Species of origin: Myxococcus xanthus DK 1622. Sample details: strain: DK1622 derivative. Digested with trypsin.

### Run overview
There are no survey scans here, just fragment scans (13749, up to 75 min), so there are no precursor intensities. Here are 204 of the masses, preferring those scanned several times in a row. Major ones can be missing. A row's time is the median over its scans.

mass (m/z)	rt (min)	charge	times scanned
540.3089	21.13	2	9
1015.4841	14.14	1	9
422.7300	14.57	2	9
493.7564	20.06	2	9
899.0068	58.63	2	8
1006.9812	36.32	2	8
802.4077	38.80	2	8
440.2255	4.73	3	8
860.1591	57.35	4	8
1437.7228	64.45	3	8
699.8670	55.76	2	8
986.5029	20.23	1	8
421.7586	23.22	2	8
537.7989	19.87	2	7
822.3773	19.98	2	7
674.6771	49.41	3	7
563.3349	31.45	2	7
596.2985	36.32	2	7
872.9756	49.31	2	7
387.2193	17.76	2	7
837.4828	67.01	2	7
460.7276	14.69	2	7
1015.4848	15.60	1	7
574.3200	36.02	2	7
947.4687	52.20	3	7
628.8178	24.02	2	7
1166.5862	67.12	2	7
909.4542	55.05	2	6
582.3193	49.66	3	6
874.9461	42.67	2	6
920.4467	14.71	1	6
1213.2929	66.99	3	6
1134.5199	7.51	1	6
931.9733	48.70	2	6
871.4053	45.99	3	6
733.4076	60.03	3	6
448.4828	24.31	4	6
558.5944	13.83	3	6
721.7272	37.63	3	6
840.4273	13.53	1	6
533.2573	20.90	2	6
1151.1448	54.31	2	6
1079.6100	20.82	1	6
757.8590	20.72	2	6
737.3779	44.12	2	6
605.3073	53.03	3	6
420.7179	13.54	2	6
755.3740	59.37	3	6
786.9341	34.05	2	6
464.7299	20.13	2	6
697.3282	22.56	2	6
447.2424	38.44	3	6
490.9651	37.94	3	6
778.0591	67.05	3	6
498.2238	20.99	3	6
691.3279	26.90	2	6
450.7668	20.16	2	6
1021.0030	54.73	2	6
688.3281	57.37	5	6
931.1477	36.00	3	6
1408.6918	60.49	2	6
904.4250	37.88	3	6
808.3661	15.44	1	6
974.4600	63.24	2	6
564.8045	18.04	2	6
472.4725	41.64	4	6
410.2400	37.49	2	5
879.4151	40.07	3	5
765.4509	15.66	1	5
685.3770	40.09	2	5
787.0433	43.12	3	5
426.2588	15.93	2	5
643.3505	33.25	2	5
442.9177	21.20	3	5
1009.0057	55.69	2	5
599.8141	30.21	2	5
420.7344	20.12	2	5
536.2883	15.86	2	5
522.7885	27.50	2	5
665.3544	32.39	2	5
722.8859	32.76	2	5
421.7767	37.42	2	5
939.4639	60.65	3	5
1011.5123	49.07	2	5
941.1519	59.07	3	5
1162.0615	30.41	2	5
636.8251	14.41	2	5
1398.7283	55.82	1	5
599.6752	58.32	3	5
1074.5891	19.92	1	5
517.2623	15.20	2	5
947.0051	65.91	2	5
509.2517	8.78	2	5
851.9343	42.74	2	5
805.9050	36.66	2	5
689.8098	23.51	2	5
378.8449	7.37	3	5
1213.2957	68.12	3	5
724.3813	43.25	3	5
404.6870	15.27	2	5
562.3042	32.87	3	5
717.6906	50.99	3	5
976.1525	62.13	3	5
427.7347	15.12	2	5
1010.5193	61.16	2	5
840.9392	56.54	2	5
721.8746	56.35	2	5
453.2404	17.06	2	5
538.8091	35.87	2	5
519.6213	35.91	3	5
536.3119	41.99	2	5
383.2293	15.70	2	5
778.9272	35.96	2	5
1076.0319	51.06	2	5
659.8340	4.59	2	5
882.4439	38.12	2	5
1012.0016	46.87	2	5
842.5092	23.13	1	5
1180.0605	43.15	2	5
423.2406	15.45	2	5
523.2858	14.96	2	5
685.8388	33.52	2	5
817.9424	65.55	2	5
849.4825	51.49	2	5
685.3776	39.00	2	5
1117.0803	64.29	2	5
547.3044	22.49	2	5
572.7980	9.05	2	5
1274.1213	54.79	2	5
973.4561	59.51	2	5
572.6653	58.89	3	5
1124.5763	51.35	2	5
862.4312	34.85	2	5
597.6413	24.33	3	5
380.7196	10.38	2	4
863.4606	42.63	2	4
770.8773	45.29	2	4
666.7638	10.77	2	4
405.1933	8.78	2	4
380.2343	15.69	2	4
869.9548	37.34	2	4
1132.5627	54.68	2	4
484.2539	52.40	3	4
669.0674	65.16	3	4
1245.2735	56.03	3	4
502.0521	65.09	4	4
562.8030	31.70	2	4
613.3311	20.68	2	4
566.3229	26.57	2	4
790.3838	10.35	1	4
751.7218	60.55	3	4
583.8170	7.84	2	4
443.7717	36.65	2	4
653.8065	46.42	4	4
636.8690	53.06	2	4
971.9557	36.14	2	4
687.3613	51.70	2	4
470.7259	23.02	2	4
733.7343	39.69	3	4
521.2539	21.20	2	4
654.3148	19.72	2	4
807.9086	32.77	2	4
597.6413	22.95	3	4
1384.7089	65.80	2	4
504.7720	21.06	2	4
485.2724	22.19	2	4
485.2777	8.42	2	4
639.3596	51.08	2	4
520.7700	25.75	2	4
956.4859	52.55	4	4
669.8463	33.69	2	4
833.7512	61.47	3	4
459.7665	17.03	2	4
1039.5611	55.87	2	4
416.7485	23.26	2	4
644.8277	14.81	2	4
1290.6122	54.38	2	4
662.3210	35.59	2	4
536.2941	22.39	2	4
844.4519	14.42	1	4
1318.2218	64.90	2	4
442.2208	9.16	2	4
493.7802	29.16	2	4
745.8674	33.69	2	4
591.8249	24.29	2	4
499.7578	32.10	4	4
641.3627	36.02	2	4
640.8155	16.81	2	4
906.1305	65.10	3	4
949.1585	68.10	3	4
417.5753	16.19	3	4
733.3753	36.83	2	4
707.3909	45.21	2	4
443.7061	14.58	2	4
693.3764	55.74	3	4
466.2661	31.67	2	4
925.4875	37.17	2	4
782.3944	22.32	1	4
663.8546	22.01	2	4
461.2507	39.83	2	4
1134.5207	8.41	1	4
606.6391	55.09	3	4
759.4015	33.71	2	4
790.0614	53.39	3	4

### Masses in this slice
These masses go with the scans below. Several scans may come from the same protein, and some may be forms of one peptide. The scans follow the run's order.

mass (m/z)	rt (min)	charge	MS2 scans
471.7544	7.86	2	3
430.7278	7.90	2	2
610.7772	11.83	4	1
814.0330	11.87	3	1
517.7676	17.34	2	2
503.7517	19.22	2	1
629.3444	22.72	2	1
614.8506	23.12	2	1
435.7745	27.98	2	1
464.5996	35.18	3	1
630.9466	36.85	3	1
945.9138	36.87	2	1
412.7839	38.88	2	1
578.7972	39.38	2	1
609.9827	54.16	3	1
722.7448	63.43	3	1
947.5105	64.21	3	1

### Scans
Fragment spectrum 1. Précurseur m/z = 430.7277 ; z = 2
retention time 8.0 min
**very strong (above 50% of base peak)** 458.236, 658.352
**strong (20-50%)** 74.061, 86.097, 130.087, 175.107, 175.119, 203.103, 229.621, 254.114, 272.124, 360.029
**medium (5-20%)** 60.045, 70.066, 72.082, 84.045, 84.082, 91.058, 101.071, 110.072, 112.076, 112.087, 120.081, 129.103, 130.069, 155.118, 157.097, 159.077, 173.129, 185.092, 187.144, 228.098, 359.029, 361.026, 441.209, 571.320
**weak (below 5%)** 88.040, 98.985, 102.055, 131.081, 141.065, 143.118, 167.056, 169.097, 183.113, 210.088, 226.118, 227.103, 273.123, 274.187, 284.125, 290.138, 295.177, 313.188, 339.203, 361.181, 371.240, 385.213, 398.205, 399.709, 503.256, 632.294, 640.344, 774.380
Sequence: TTSIPADR 99%
Source protein: Peptidase, M13 (Neprilysin) family (MXAN_3160, Q1D7L0)
Fragment assignments: y1 (175.119); y3 (361.181); y4 (458.236); y4²⁺ (229.621); y5 (571.320); y6 (658.352); b2 (203.103); b3 (290.138); y2-NH3 (273.123); y4-NH3 (441.209); y6-H2O (640.344); b2-H2O (185.092); b3-H2O (272.124); b4-H2O (385.213); a1 (74.061); a2 (175.107); int PA (169.097); int PAD (284.125); imm S (60.045); imm P (70.066); imm L/I (86.097); imm D (88.040); imm R-NH3 (112.087)

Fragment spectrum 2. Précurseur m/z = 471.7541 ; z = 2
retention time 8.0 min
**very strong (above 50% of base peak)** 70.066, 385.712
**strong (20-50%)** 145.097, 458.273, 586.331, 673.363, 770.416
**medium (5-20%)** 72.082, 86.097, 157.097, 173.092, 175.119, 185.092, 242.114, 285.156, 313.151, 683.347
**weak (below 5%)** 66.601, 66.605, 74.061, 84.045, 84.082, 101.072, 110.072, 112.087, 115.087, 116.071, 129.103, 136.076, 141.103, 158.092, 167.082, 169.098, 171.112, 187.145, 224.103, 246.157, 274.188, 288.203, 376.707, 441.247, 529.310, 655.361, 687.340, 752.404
Sequence: TAPSGAPSVR 99%
Source protein: Lipoprotein (MXAN_5739, Q1D0E7)
Fragment assignments: y1 (175.119); y2 (274.188); y4 (458.273); y5 (529.310); y6 (586.331); y7 (673.363); y8 (770.416); y8²⁺ (385.712); b2 (173.092); y1-NH3 (158.092); y4-NH3 (441.247); y6-NH3²⁺ (285.156); y8-H2O (752.404); y8-H2O²⁺ (376.707); a1 (74.061); a2 (145.097); int AP-CO (141.103); int PS-CO (157.097); int PS-H2O (167.082); int AP (169.098); int PS (185.092); int PSG-H2O (224.103); int PSG (242.114); int APSG (313.151); imm P (70.066); imm V (72.082); imm R-NH3 (112.087)

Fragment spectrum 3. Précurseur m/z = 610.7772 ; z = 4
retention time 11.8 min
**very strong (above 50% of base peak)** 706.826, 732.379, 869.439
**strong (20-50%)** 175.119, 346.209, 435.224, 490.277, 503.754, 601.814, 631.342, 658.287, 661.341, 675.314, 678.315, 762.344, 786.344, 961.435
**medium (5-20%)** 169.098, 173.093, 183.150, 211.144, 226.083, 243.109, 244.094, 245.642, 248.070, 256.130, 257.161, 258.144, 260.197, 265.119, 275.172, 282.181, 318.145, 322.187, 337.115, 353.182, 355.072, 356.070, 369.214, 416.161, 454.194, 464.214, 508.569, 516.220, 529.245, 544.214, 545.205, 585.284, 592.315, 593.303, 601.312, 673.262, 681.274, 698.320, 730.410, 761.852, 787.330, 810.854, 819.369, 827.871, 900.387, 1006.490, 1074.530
Sequence: IPASC(+57.02)EQNQGGEYHHAGNPAFR 98%
Source protein: Lipoprotein (MXAN_5739, Q1D0E7)
Fragment assignments: y1 (175.119); y2 (322.187); y4 (490.277); y4²⁺ (245.642); y6 (661.341); y7 (732.379); y8 (869.439); y8²⁺ (435.224); y9 (1006.490); y9²⁺ (503.754); y10²⁺ (585.284); y12²⁺ (678.315); y13²⁺ (706.826); y15²⁺ (827.871); b2 (211.144); b3 (282.181); b4 (369.214); b5 (529.245); b6 (658.287); b7 (786.344); b8 (900.387); y13-NH3²⁺ (698.320); y14-H2O²⁺ (761.852); y14-NH3²⁺ (762.344); y15-NH3²⁺ (819.369); a2 (183.150); int PA (169.098); int GGE-H2O (226.083); int QN (243.109); int GGE (244.094); int SC(+57.02) (248.070); int PAS (256.130); int PASC(+57.02) (416.161); int PASC(+57.02)E (545.205); int PASC(+57.02)EQ (673.262)

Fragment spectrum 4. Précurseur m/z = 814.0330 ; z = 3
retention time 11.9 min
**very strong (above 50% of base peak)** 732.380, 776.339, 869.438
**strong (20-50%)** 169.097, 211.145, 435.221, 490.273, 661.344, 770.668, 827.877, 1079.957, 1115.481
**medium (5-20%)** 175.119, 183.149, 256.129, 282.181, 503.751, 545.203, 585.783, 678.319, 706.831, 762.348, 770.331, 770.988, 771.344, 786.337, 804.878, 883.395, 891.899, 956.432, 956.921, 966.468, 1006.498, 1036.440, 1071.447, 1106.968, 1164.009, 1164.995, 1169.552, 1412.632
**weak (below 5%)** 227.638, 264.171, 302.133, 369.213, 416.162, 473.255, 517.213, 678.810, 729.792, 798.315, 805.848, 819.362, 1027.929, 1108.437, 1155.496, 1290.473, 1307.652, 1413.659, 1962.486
Same neutral mass as scan 3, in a different charge state and at about the same time. Recurring here: that scan's y7, y8, y8²⁺, y9, y9²⁺, y12²⁺, y13²⁺ and y15²⁺.
Sequence: IPASC(+57.02)EQNQGGEYHHAGNPAFR 99%
Source protein: Lipoprotein (MXAN_5739, Q1D0E7)
Fragment assignments: y1 (175.119); y4 (490.273); y6 (661.344); y7 (732.380); y8 (869.438); y8²⁺ (435.221); y9 (1006.498); y9²⁺ (503.751); y10 (1169.552); y12²⁺ (678.319); y13 (1412.632); y13²⁺ (706.831); y15²⁺ (827.877); y16²⁺ (891.899); y17²⁺ (956.432); y18²⁺ (1036.440); y19²⁺ (1079.957); y20²⁺ (1115.481); y21²⁺ (1164.009); y21³⁺ (776.339); b2 (211.145); b3 (282.181); b4 (369.213); b7 (786.337); y4-NH3 (473.255); y14-NH3²⁺ (762.348); y15-NH3²⁺ (819.362); y16-NH3²⁺ (883.395); y18-NH3²⁺ (1027.929); y19-NH3²⁺ (1071.447); y20-NH3²⁺ (1106.968); y21-NH3²⁺ (1155.496); b3-H2O (264.171); a2 (183.149); int PA (169.097); int PAS (256.129); int PASC(+57.02) (416.162); int PASC(+57.02)E (545.203)

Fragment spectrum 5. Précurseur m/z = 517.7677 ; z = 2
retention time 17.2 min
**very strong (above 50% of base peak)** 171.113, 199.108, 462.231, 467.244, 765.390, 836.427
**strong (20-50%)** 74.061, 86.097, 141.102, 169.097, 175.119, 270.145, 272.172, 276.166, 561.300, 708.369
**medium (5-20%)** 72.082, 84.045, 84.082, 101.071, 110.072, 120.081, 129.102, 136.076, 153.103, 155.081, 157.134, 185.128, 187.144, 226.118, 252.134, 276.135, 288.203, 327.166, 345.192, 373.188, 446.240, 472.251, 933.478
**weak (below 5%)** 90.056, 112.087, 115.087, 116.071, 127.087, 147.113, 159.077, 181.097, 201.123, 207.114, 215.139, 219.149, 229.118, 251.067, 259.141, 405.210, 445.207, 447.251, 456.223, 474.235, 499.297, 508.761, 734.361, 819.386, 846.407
Sequence: TPAGFVGETR 99%
Source protein: Lipoprotein (MXAN_5739, Q1D0E7)
Fragment assignments: y1 (175.119); y2 (276.166); y3 (405.210); y4 (462.231); y5 (561.300); y6 (708.369); y7 (765.390); y8 (836.427); y9 (933.478); y9²⁺ (467.244); b2 (199.108); b3 (270.145); b4 (327.166); b5 (474.235); y2-NH3 (259.141); y4-NH3 (445.207); b2-H2O (181.097); b3-H2O (252.134); b5-H2O (456.223); a1 (74.061); a2 (171.113); a5 (446.240); prec-H2O²⁺ (508.761); int PA-CO (141.102); int PA (169.097); int PAG (226.118); int AGF (276.135); int PAGF (373.188); imm V (72.082); imm E-H2O (84.045); imm R-NH3 (112.087); imm F (120.081)

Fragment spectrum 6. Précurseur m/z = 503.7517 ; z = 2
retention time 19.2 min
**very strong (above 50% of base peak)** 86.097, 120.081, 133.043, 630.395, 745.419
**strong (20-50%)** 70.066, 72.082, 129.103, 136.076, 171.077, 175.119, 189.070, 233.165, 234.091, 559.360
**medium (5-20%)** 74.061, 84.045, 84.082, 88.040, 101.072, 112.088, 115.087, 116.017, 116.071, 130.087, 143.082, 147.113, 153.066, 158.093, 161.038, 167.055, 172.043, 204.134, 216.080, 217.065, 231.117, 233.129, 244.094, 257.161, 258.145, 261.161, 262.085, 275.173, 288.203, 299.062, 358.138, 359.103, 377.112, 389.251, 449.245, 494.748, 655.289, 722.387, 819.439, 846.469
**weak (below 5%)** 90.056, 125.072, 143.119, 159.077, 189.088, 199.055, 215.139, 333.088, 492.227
Sequence: C(+57.02)TDAGLTLR 99%
Source protein: Lipoprotein (MXAN_5739, Q1D0E7)
Fragment assignments: y1 (175.119); y2 (288.203); y3 (389.251); y5 (559.360); y6 (630.395); y7 (745.419); y8 (846.469); b2 (262.085); b3 (377.112); y1-NH3 (158.093); b3-H2O (359.103); a1 (133.043); a2 (234.091); prec-H2O²⁺ (494.748); int LT (215.139); int DAG (244.094); imm T (74.061); imm L/I (86.097); imm D (88.040); imm R-NH3 (112.088)

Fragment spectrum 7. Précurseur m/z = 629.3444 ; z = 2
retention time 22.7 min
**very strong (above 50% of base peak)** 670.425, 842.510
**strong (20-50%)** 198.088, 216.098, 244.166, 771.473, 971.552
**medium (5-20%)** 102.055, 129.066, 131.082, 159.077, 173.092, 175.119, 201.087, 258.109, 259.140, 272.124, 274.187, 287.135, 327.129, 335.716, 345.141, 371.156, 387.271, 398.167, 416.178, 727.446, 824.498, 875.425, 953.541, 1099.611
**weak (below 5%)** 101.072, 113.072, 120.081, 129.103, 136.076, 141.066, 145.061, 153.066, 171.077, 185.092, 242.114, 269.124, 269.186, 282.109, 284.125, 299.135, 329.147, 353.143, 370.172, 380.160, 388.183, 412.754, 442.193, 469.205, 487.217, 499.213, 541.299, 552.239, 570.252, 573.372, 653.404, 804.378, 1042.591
Sequence: ASGAEATPSVIVR 99%
Source protein: Peptidase, M13 (Neprilysin) family (MXAN_3160, Q1D7L0)
Fragment assignments: y1 (175.119); y2 (274.187); y3 (387.271); y5 (573.372); y6 (670.425); y6²⁺ (335.716); y7 (771.473); y8 (842.510); y9 (971.552); y10 (1042.591); y11 (1099.611); b2 (159.077); b3 (216.098); b4 (287.135); b5 (416.178); b6 (487.217); y6-NH3 (653.404); y8-H2O (824.498); y8-H2O²⁺ (412.754); y9-H2O (953.541); y11-H2O²⁺ (541.299); b2-H2O (141.066); b3-H2O (198.088); b4-H2O (269.124); b5-H2O (398.167); b6-H2O (469.205); b7-H2O (570.252); a2 (131.082); a4 (259.140); a5 (388.183); int GA-CO (101.072); int GA (129.066); int SG (145.061); int AT (173.092); int PS (185.092); int AE (201.087); int GAE (258.109); int AEA (272.124); int GAEA (329.147); int SGAE (345.141); imm E (102.055)

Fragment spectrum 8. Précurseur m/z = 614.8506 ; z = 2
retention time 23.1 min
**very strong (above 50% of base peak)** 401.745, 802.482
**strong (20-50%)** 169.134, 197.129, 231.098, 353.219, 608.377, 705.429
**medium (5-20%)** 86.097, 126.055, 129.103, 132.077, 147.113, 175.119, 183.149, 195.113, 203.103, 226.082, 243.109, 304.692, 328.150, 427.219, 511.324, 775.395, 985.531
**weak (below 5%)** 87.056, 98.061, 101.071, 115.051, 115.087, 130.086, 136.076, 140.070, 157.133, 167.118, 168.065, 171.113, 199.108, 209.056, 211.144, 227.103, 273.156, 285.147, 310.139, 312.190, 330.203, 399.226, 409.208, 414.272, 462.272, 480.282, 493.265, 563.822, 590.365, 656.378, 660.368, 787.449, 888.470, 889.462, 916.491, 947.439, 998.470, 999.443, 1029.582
Sequence: TEPVPPPPPAVK 99%
Source protein: Lipoprotein (MXAN_5739, Q1D0E7)
Fragment assignments: y1 (147.113); y4 (414.272); y5 (511.324); y6 (608.377); y6²⁺ (304.692); y7 (705.429); y7²⁺ (353.219); y8 (802.482); y8²⁺ (401.745); b2 (231.098); b3 (328.150); b4 (427.219); y1-H2O (129.103); y1-NH3 (130.086); b3-H2O (310.139); b4-H2O (409.208); a2 (203.103); a4 (399.226); int PP-CO (167.118); int PV-CO (169.134); int AV (171.113); int PP (195.113); int PV (197.129); int EP-CO (199.108); int EP (227.103); int PPPAV (462.272)

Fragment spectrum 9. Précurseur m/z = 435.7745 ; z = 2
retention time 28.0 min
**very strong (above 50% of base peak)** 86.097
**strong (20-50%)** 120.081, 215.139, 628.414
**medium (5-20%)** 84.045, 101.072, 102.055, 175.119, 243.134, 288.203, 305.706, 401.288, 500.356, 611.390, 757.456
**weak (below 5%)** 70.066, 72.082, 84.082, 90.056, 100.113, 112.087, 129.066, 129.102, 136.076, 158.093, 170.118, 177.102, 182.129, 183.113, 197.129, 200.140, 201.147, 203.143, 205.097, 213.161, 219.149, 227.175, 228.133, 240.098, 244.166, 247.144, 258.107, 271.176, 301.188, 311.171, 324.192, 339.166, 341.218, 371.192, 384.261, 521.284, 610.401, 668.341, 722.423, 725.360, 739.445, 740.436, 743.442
Sequence: LEQVLLR 99%
Source protein: Lipoprotein (MXAN_5739, Q1D0E7)
Fragment assignments: y1 (175.119); y2 (288.203); y3 (401.288); y4 (500.356); y5 (628.414); y6 (757.456); b2 (243.134); b3 (371.192); y1-NH3 (158.093); y2-NH3 (271.176); y3-NH3 (384.261); y5-NH3 (611.390); y6-H2O (739.445); y6-NH3 (740.436); a2 (215.139); int QV-CO (200.140); int VL (213.161); int LL (227.175); int QV (228.133); int EQ-H2O (240.098); int EQ (258.107); int QVL (341.218); imm V (72.082); imm E-H2O (84.045); imm L/I (86.097); imm Q (101.072); imm E (102.055); imm R-NH3 (112.087)

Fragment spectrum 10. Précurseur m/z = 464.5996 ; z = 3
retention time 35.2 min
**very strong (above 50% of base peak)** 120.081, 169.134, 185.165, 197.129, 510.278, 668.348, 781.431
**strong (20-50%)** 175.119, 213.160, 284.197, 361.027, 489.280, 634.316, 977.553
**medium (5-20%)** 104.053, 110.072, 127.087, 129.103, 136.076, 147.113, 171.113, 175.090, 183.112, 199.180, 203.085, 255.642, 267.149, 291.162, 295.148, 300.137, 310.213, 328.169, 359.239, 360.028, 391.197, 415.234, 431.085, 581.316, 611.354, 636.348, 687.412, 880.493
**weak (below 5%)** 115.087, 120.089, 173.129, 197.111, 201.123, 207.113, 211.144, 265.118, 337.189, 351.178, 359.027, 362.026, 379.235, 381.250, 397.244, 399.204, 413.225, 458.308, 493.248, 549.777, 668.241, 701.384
Sequence: LVAMPVISAPTHR 99%
Source protein: Uncharacterized protein (MXAN_3849, Q1D5P2)
Fragment assignments: y1 (175.119); y3 (413.225); y4 (510.278); y4²⁺ (255.642); y5 (581.316); y5²⁺ (291.162); y6 (668.348); y7 (781.431); y8 (880.493); y9 (977.553); y9²⁺ (489.280); b2 (213.160); b3 (284.197); b4 (415.234); b6 (611.354); y2-NH3 (295.148); y4-NH3 (493.248); a2 (185.165); int PV-CO (169.134); int VA (171.113); int IS-CO (173.129); int AM-CO (175.090); int IS-H2O (183.112); int PV (197.129); int IS (201.123); int AM (203.085); int AMP (300.137); int PVI (310.213); int MPV (328.169); int PVIS (397.244); int VAMP (399.204); imm M (104.053); imm H (110.072)

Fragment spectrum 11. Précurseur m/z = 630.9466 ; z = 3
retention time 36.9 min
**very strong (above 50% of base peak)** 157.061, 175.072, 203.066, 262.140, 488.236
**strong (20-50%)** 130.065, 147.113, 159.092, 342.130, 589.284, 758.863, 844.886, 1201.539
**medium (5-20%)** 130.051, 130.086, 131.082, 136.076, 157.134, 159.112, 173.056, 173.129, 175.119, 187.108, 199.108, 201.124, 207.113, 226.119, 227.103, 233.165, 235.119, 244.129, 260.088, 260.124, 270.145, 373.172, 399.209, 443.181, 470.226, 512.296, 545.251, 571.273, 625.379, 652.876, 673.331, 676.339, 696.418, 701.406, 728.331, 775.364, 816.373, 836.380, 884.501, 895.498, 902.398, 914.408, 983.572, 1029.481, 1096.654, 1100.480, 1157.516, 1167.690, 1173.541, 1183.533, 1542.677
Sequence: SDGDGNLRDWWTPEDK 99%
Source protein: Peptidase, M13 (Neprilysin) family (MXAN_3160, Q1D7L0)
Fragment assignments: y1 (147.113); y2 (262.140); y4 (488.236); y5 (589.284); y6 (775.364); y10²⁺ (673.331); y12²⁺ (758.863); y13²⁺ (816.373); y14²⁺ (844.886); y15²⁺ (902.398); b2 (203.066); b3 (260.088); y1-NH3 (130.086); y2-H2O (244.129); y3-H2O (373.172); y4-H2O (470.226); y5-H2O (571.273); y14-NH3²⁺ (836.380); a2 (175.072); int DG (173.056); int TP (199.108); int PE (227.103); int PED (342.130); int TPED (443.181); imm W (159.092)

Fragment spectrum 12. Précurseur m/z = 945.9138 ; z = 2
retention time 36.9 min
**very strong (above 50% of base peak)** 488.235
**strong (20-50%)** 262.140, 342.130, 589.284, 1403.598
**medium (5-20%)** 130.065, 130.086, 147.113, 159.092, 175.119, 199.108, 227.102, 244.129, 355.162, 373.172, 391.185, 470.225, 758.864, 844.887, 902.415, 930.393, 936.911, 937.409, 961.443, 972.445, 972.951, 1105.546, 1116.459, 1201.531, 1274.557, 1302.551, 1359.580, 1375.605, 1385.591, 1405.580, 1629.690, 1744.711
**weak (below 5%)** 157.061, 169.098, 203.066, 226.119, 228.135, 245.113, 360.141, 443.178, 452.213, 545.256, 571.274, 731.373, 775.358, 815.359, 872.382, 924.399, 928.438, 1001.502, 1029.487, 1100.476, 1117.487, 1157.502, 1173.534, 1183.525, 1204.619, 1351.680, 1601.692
Same neutral mass as scan 11, in a different charge state and at about the same time. The peaks in common include scan 11's b2, y1, y2, y4, y5, y6, y12²⁺ and y14²⁺.
Sequence: SDGDGNLRDWWTPEDK 99%
Source protein: Peptidase, M13 (Neprilysin) family (MXAN_3160, Q1D7L0)
Fragment assignments: y1 (147.113); y2 (262.140); y3 (391.185); y4 (488.235); y5 (589.284); y6 (775.358); y7 (961.443); y12²⁺ (758.864); y14²⁺ (844.887); b2 (203.066); b8 (815.359); b9 (930.393); b10 (1116.459); b11 (1302.551); b12 (1403.598); b14 (1629.690); b15 (1744.711); y1-NH3 (130.086); y2-H2O (244.129); y2-NH3 (245.113); y3-H2O (373.172); y4-H2O (470.225); y5-H2O (571.274); b12-H2O (1385.591); a11 (1274.557); a12 (1375.605); a14 (1601.692); prec-H2O²⁺ (936.911); prec-NH3²⁺ (937.409); int TP (199.108); int PE (227.102); int NL (228.135); int PED (342.130); int TPED (443.178); imm W (159.092)

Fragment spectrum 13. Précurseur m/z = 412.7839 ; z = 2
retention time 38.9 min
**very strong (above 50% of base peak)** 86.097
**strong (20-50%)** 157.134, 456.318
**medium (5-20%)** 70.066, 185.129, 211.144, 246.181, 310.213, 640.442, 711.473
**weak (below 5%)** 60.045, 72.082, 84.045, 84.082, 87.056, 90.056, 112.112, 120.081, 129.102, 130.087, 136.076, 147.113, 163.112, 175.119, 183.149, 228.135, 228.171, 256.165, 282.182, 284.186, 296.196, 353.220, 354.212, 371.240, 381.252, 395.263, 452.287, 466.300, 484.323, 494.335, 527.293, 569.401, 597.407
Sequence: LAALPLVK 99%
Source protein: Uncharacterized protein (MXAN_2719, Q1D8T7)
Fragment assignments: y1 (147.113); y2 (246.181); y4 (456.318); y5 (569.401); y6 (640.442); y7 (711.473); b2 (185.129); b3 (256.165); b5 (466.300); y1-H2O (129.102); y1-NH3 (130.087); a2 (157.134); a3 (228.171); int LP-CO (183.149); int LP (211.144); int ALP (282.182); int PLV (310.213); int AALP (353.220); int ALPL (395.263); imm P (70.066); imm V (72.082); imm K-NH3 (84.082); imm L/I (86.097)

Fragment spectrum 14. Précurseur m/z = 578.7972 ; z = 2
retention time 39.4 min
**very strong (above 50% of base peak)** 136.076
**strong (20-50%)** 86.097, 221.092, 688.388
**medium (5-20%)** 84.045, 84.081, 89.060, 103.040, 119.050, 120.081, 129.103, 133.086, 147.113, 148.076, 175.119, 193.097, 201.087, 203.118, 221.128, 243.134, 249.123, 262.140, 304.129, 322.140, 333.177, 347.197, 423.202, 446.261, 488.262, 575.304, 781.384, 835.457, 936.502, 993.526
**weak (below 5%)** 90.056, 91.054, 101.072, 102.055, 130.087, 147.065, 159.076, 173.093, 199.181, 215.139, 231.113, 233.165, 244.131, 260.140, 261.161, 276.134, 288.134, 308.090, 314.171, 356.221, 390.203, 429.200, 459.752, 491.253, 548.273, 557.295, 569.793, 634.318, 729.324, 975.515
Sequence: YGTFIELADK 99%
Source protein: Peptidase, M13 (Neprilysin) family (MXAN_3160, Q1D7L0)
Fragment assignments: y1 (147.113); y2 (262.140); y3 (333.177); y4 (446.261); y5 (575.304); y6 (688.388); y7 (835.457); y8 (936.502); y9 (993.526); b2 (221.092); b3 (322.140); y1-H2O (129.103); y1-NH3 (130.087); y2-H2O (244.131); y5-H2O (557.295); y8-H2O²⁺ (459.752); y9-H2O (975.515); y9-H2O²⁺ (488.262); b3-H2O (304.129); a2 (193.097); prec-H2O²⁺ (569.793); int GT (159.076); int IE-CO (215.139); int TF-CO (221.128); int TF-H2O (231.113); int FI-CO (233.165); int IE (243.134); int TF (249.123); int FI (261.161); int ELA (314.171); int IEL (356.221); int FIE (390.203); int ELAD (429.200); int TFIE (491.253); imm E-H2O (84.045); imm K-NH3 (84.081); imm L/I (86.097); imm E (102.055); imm F (120.081); imm Y (136.076)

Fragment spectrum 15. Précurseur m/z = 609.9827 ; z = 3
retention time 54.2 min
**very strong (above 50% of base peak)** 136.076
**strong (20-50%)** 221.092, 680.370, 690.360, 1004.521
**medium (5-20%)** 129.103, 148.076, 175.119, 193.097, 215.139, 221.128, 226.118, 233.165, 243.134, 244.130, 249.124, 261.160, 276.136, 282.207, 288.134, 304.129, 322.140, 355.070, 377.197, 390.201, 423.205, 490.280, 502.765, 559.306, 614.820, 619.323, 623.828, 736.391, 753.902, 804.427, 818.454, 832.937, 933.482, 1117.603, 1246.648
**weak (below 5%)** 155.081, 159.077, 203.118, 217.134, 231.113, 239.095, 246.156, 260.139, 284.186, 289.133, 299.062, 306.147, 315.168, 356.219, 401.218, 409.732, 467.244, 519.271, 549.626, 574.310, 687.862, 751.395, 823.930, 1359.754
Against scan 14, the neutral mass is about 671.35 Da heavier. Shared peaks include scan 14's b2 and b3. Shifted by that mass: that scan's y1 to 818.454 (y7 here), y2 to 933.482 (y8 here), y3 to 1004.521 (y9 here), y4 to 1117.603 (y10 here), y5 to 1246.648 (y11 here).
Sequence: YGTFIELADKAELAMR 99%
Source protein: Peptidase, M13 (Neprilysin) family (MXAN_3160, Q1D7L0)
Fragment assignments: y1 (175.119); y3 (377.197); y4 (490.280); y5 (619.323); y6 (690.360); y7 (818.454); y7²⁺ (409.732); y8 (933.482); y8²⁺ (467.244); y9 (1004.521); y9²⁺ (502.765); y10 (1117.603); y10²⁺ (559.306); y11 (1246.648); y11²⁺ (623.828); y12²⁺ (680.370); y13²⁺ (753.902); y14²⁺ (804.427); y15²⁺ (832.937); b2 (221.092); b3 (322.140); y2-NH3 (289.133); y7-NH3²⁺ (401.218); y11-H2O²⁺ (614.820); y15-H2O²⁺ (823.930); b3-H2O (304.129); a2 (193.097); int GT (159.077); int IE-CO (215.139); int TF-CO (221.128); int TF-H2O (231.113); int FI-CO (233.165); int IE (243.134); int DK (244.130); int TF (249.124); int FI (261.160); int GTF-H2O (288.134); int GTF (306.147); int ADK (315.168); int IEL (356.219); int FIE (390.201); imm Y (136.076)

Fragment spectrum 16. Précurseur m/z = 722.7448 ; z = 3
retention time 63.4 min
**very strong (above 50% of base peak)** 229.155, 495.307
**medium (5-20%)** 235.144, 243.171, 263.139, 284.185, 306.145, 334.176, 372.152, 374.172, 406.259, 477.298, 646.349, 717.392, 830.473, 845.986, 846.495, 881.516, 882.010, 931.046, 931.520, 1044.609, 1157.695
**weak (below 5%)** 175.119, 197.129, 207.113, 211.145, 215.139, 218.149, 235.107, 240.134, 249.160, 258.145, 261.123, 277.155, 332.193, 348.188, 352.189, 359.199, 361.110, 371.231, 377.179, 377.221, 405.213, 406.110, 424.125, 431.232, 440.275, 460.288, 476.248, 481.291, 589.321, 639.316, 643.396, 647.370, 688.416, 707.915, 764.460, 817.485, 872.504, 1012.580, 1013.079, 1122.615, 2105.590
Sequence: AAYVAYIEKLLTLAGEKNAK 99%
Source protein: Peptidase, M13 (Neprilysin) family (MXAN_3160, Q1D7L0)
Fragment assignments: y2 (218.149); y3 (332.193); y4 (460.288); y5 (589.321); y6 (646.349); y7 (717.392); y7²⁺ (359.199); y8 (830.473); y9 (931.520); y10 (1044.609); y11 (1157.695); y12²⁺ (643.396); y13²⁺ (707.915); y14²⁺ (764.460); y15²⁺ (845.986); y16²⁺ (881.516); y17²⁺ (931.046); y18²⁺ (1012.580); b3 (306.145); b4 (405.213); b5 (476.248); b6 (639.316); b10 (1122.615); y16-H2O²⁺ (872.504); a4 (377.221); int AYV (334.176); int IEK (371.231); y15²⁺+i (846.495); y16²⁺+i (882.010)

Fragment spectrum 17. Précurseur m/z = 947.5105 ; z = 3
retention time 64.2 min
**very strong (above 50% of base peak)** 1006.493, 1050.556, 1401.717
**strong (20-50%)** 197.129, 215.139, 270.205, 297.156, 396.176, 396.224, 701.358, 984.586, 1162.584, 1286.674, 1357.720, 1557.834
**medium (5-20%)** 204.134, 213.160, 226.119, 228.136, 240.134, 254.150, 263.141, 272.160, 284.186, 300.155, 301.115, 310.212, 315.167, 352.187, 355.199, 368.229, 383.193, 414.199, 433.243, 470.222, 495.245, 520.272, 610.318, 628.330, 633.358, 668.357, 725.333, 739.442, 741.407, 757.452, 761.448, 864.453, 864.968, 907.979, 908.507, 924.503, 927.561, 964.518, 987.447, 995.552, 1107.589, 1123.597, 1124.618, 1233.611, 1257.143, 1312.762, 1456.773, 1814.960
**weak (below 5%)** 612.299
Sequence: LTLGENIGDLSGLTVAYQAYKLSTQGK 99%
Source protein: Peptidase, M13 (Neprilysin) family (MXAN_3160, Q1D7L0)
Fragment assignments: y2 (204.134); y4 (433.243); y5 (520.272); y6 (633.358); y7 (761.448); y8 (924.503); y9 (995.552); y10 (1123.597); y11 (1286.674); y12 (1357.720); y13 (1456.773); y14 (1557.834); y16²⁺ (864.453); y17 (1814.960); y17²⁺ (907.979); y18²⁺ (964.518); y20²⁺ (1050.556); y24²⁺ (1257.143); b2 (215.139); b6 (628.330); b7 (741.407); y3-NH3 (315.167); b2-H2O (197.129); b3-H2O (310.212); b6-H2O (610.318); int TLG-H2O (254.150); int TLG (272.160); int LGE (300.155); int GEN (301.115); int LGEN (414.199)

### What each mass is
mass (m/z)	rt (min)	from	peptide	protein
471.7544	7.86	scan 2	TAPSGAPSVR	Lipoprotein (Q1D0E7)
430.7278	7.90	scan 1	TTSIPADR	Peptidase, M13 (Neprilysin) family (Q1D7L0)
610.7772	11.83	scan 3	IPASC(+57.02)EQNQGGEYHHAGNPAFR	Lipoprotein (Q1D0E7)
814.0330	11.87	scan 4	IPASC(+57.02)EQNQGGEYHHAGNPAFR	Lipoprotein (Q1D0E7)
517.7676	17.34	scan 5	TPAGFVGETR	Lipoprotein (Q1D0E7)
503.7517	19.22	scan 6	C(+57.02)TDAGLTLR	Lipoprotein (Q1D0E7)
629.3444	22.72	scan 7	ASGAEATPSVIVR	Peptidase, M13 (Neprilysin) family (Q1D7L0)
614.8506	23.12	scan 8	TEPVPPPPPAVK	Lipoprotein (Q1D0E7)
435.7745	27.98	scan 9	LEQVLLR	Lipoprotein (Q1D0E7)
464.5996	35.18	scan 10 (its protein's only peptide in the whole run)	LVAMPVISAPTHR	Uncharacterized protein (Q1D5P2) (rests on one peptide)
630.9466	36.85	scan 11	SDGDGNLRDWWTPEDK	Peptidase, M13 (Neprilysin) family (Q1D7L0)
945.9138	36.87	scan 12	SDGDGNLRDWWTPEDK	Peptidase, M13 (Neprilysin) family (Q1D7L0)
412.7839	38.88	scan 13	LAALPLVK	Uncharacterized protein (Q1D8T7)
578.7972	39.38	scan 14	YGTFIELADK	Peptidase, M13 (Neprilysin) family (Q1D7L0)
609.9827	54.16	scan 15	YGTFIELADKAELAMR	Peptidase, M13 (Neprilysin) family (Q1D7L0)
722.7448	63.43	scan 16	AAYVAYIEKLLTLAGEKNAK	Peptidase, M13 (Neprilysin) family (Q1D7L0)
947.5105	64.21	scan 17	LTLGENIGDLSGLTVAYQAYKLSTQGK	Peptidase, M13 (Neprilysin) family (Q1D7L0)

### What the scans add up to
- Scans 1, 7, 11, 12, 14, 15, 16 and 17: 7 peptides of Peptidase, M13 (Neprilysin) family (MXAN_3160, Q1D7L0). These scans cover residues 84-91, 94-109, 226-245, 298-310, 553-568 and 597-623 of its 703 residues.
- Scans 2, 3, 4, 5, 6, 8 and 9: 6 peptides of Lipoprotein (MXAN_5739, Q1D0E7). These scans cover residues 35-68, 106-115, 137-145 and 158-174 of its 187 residues.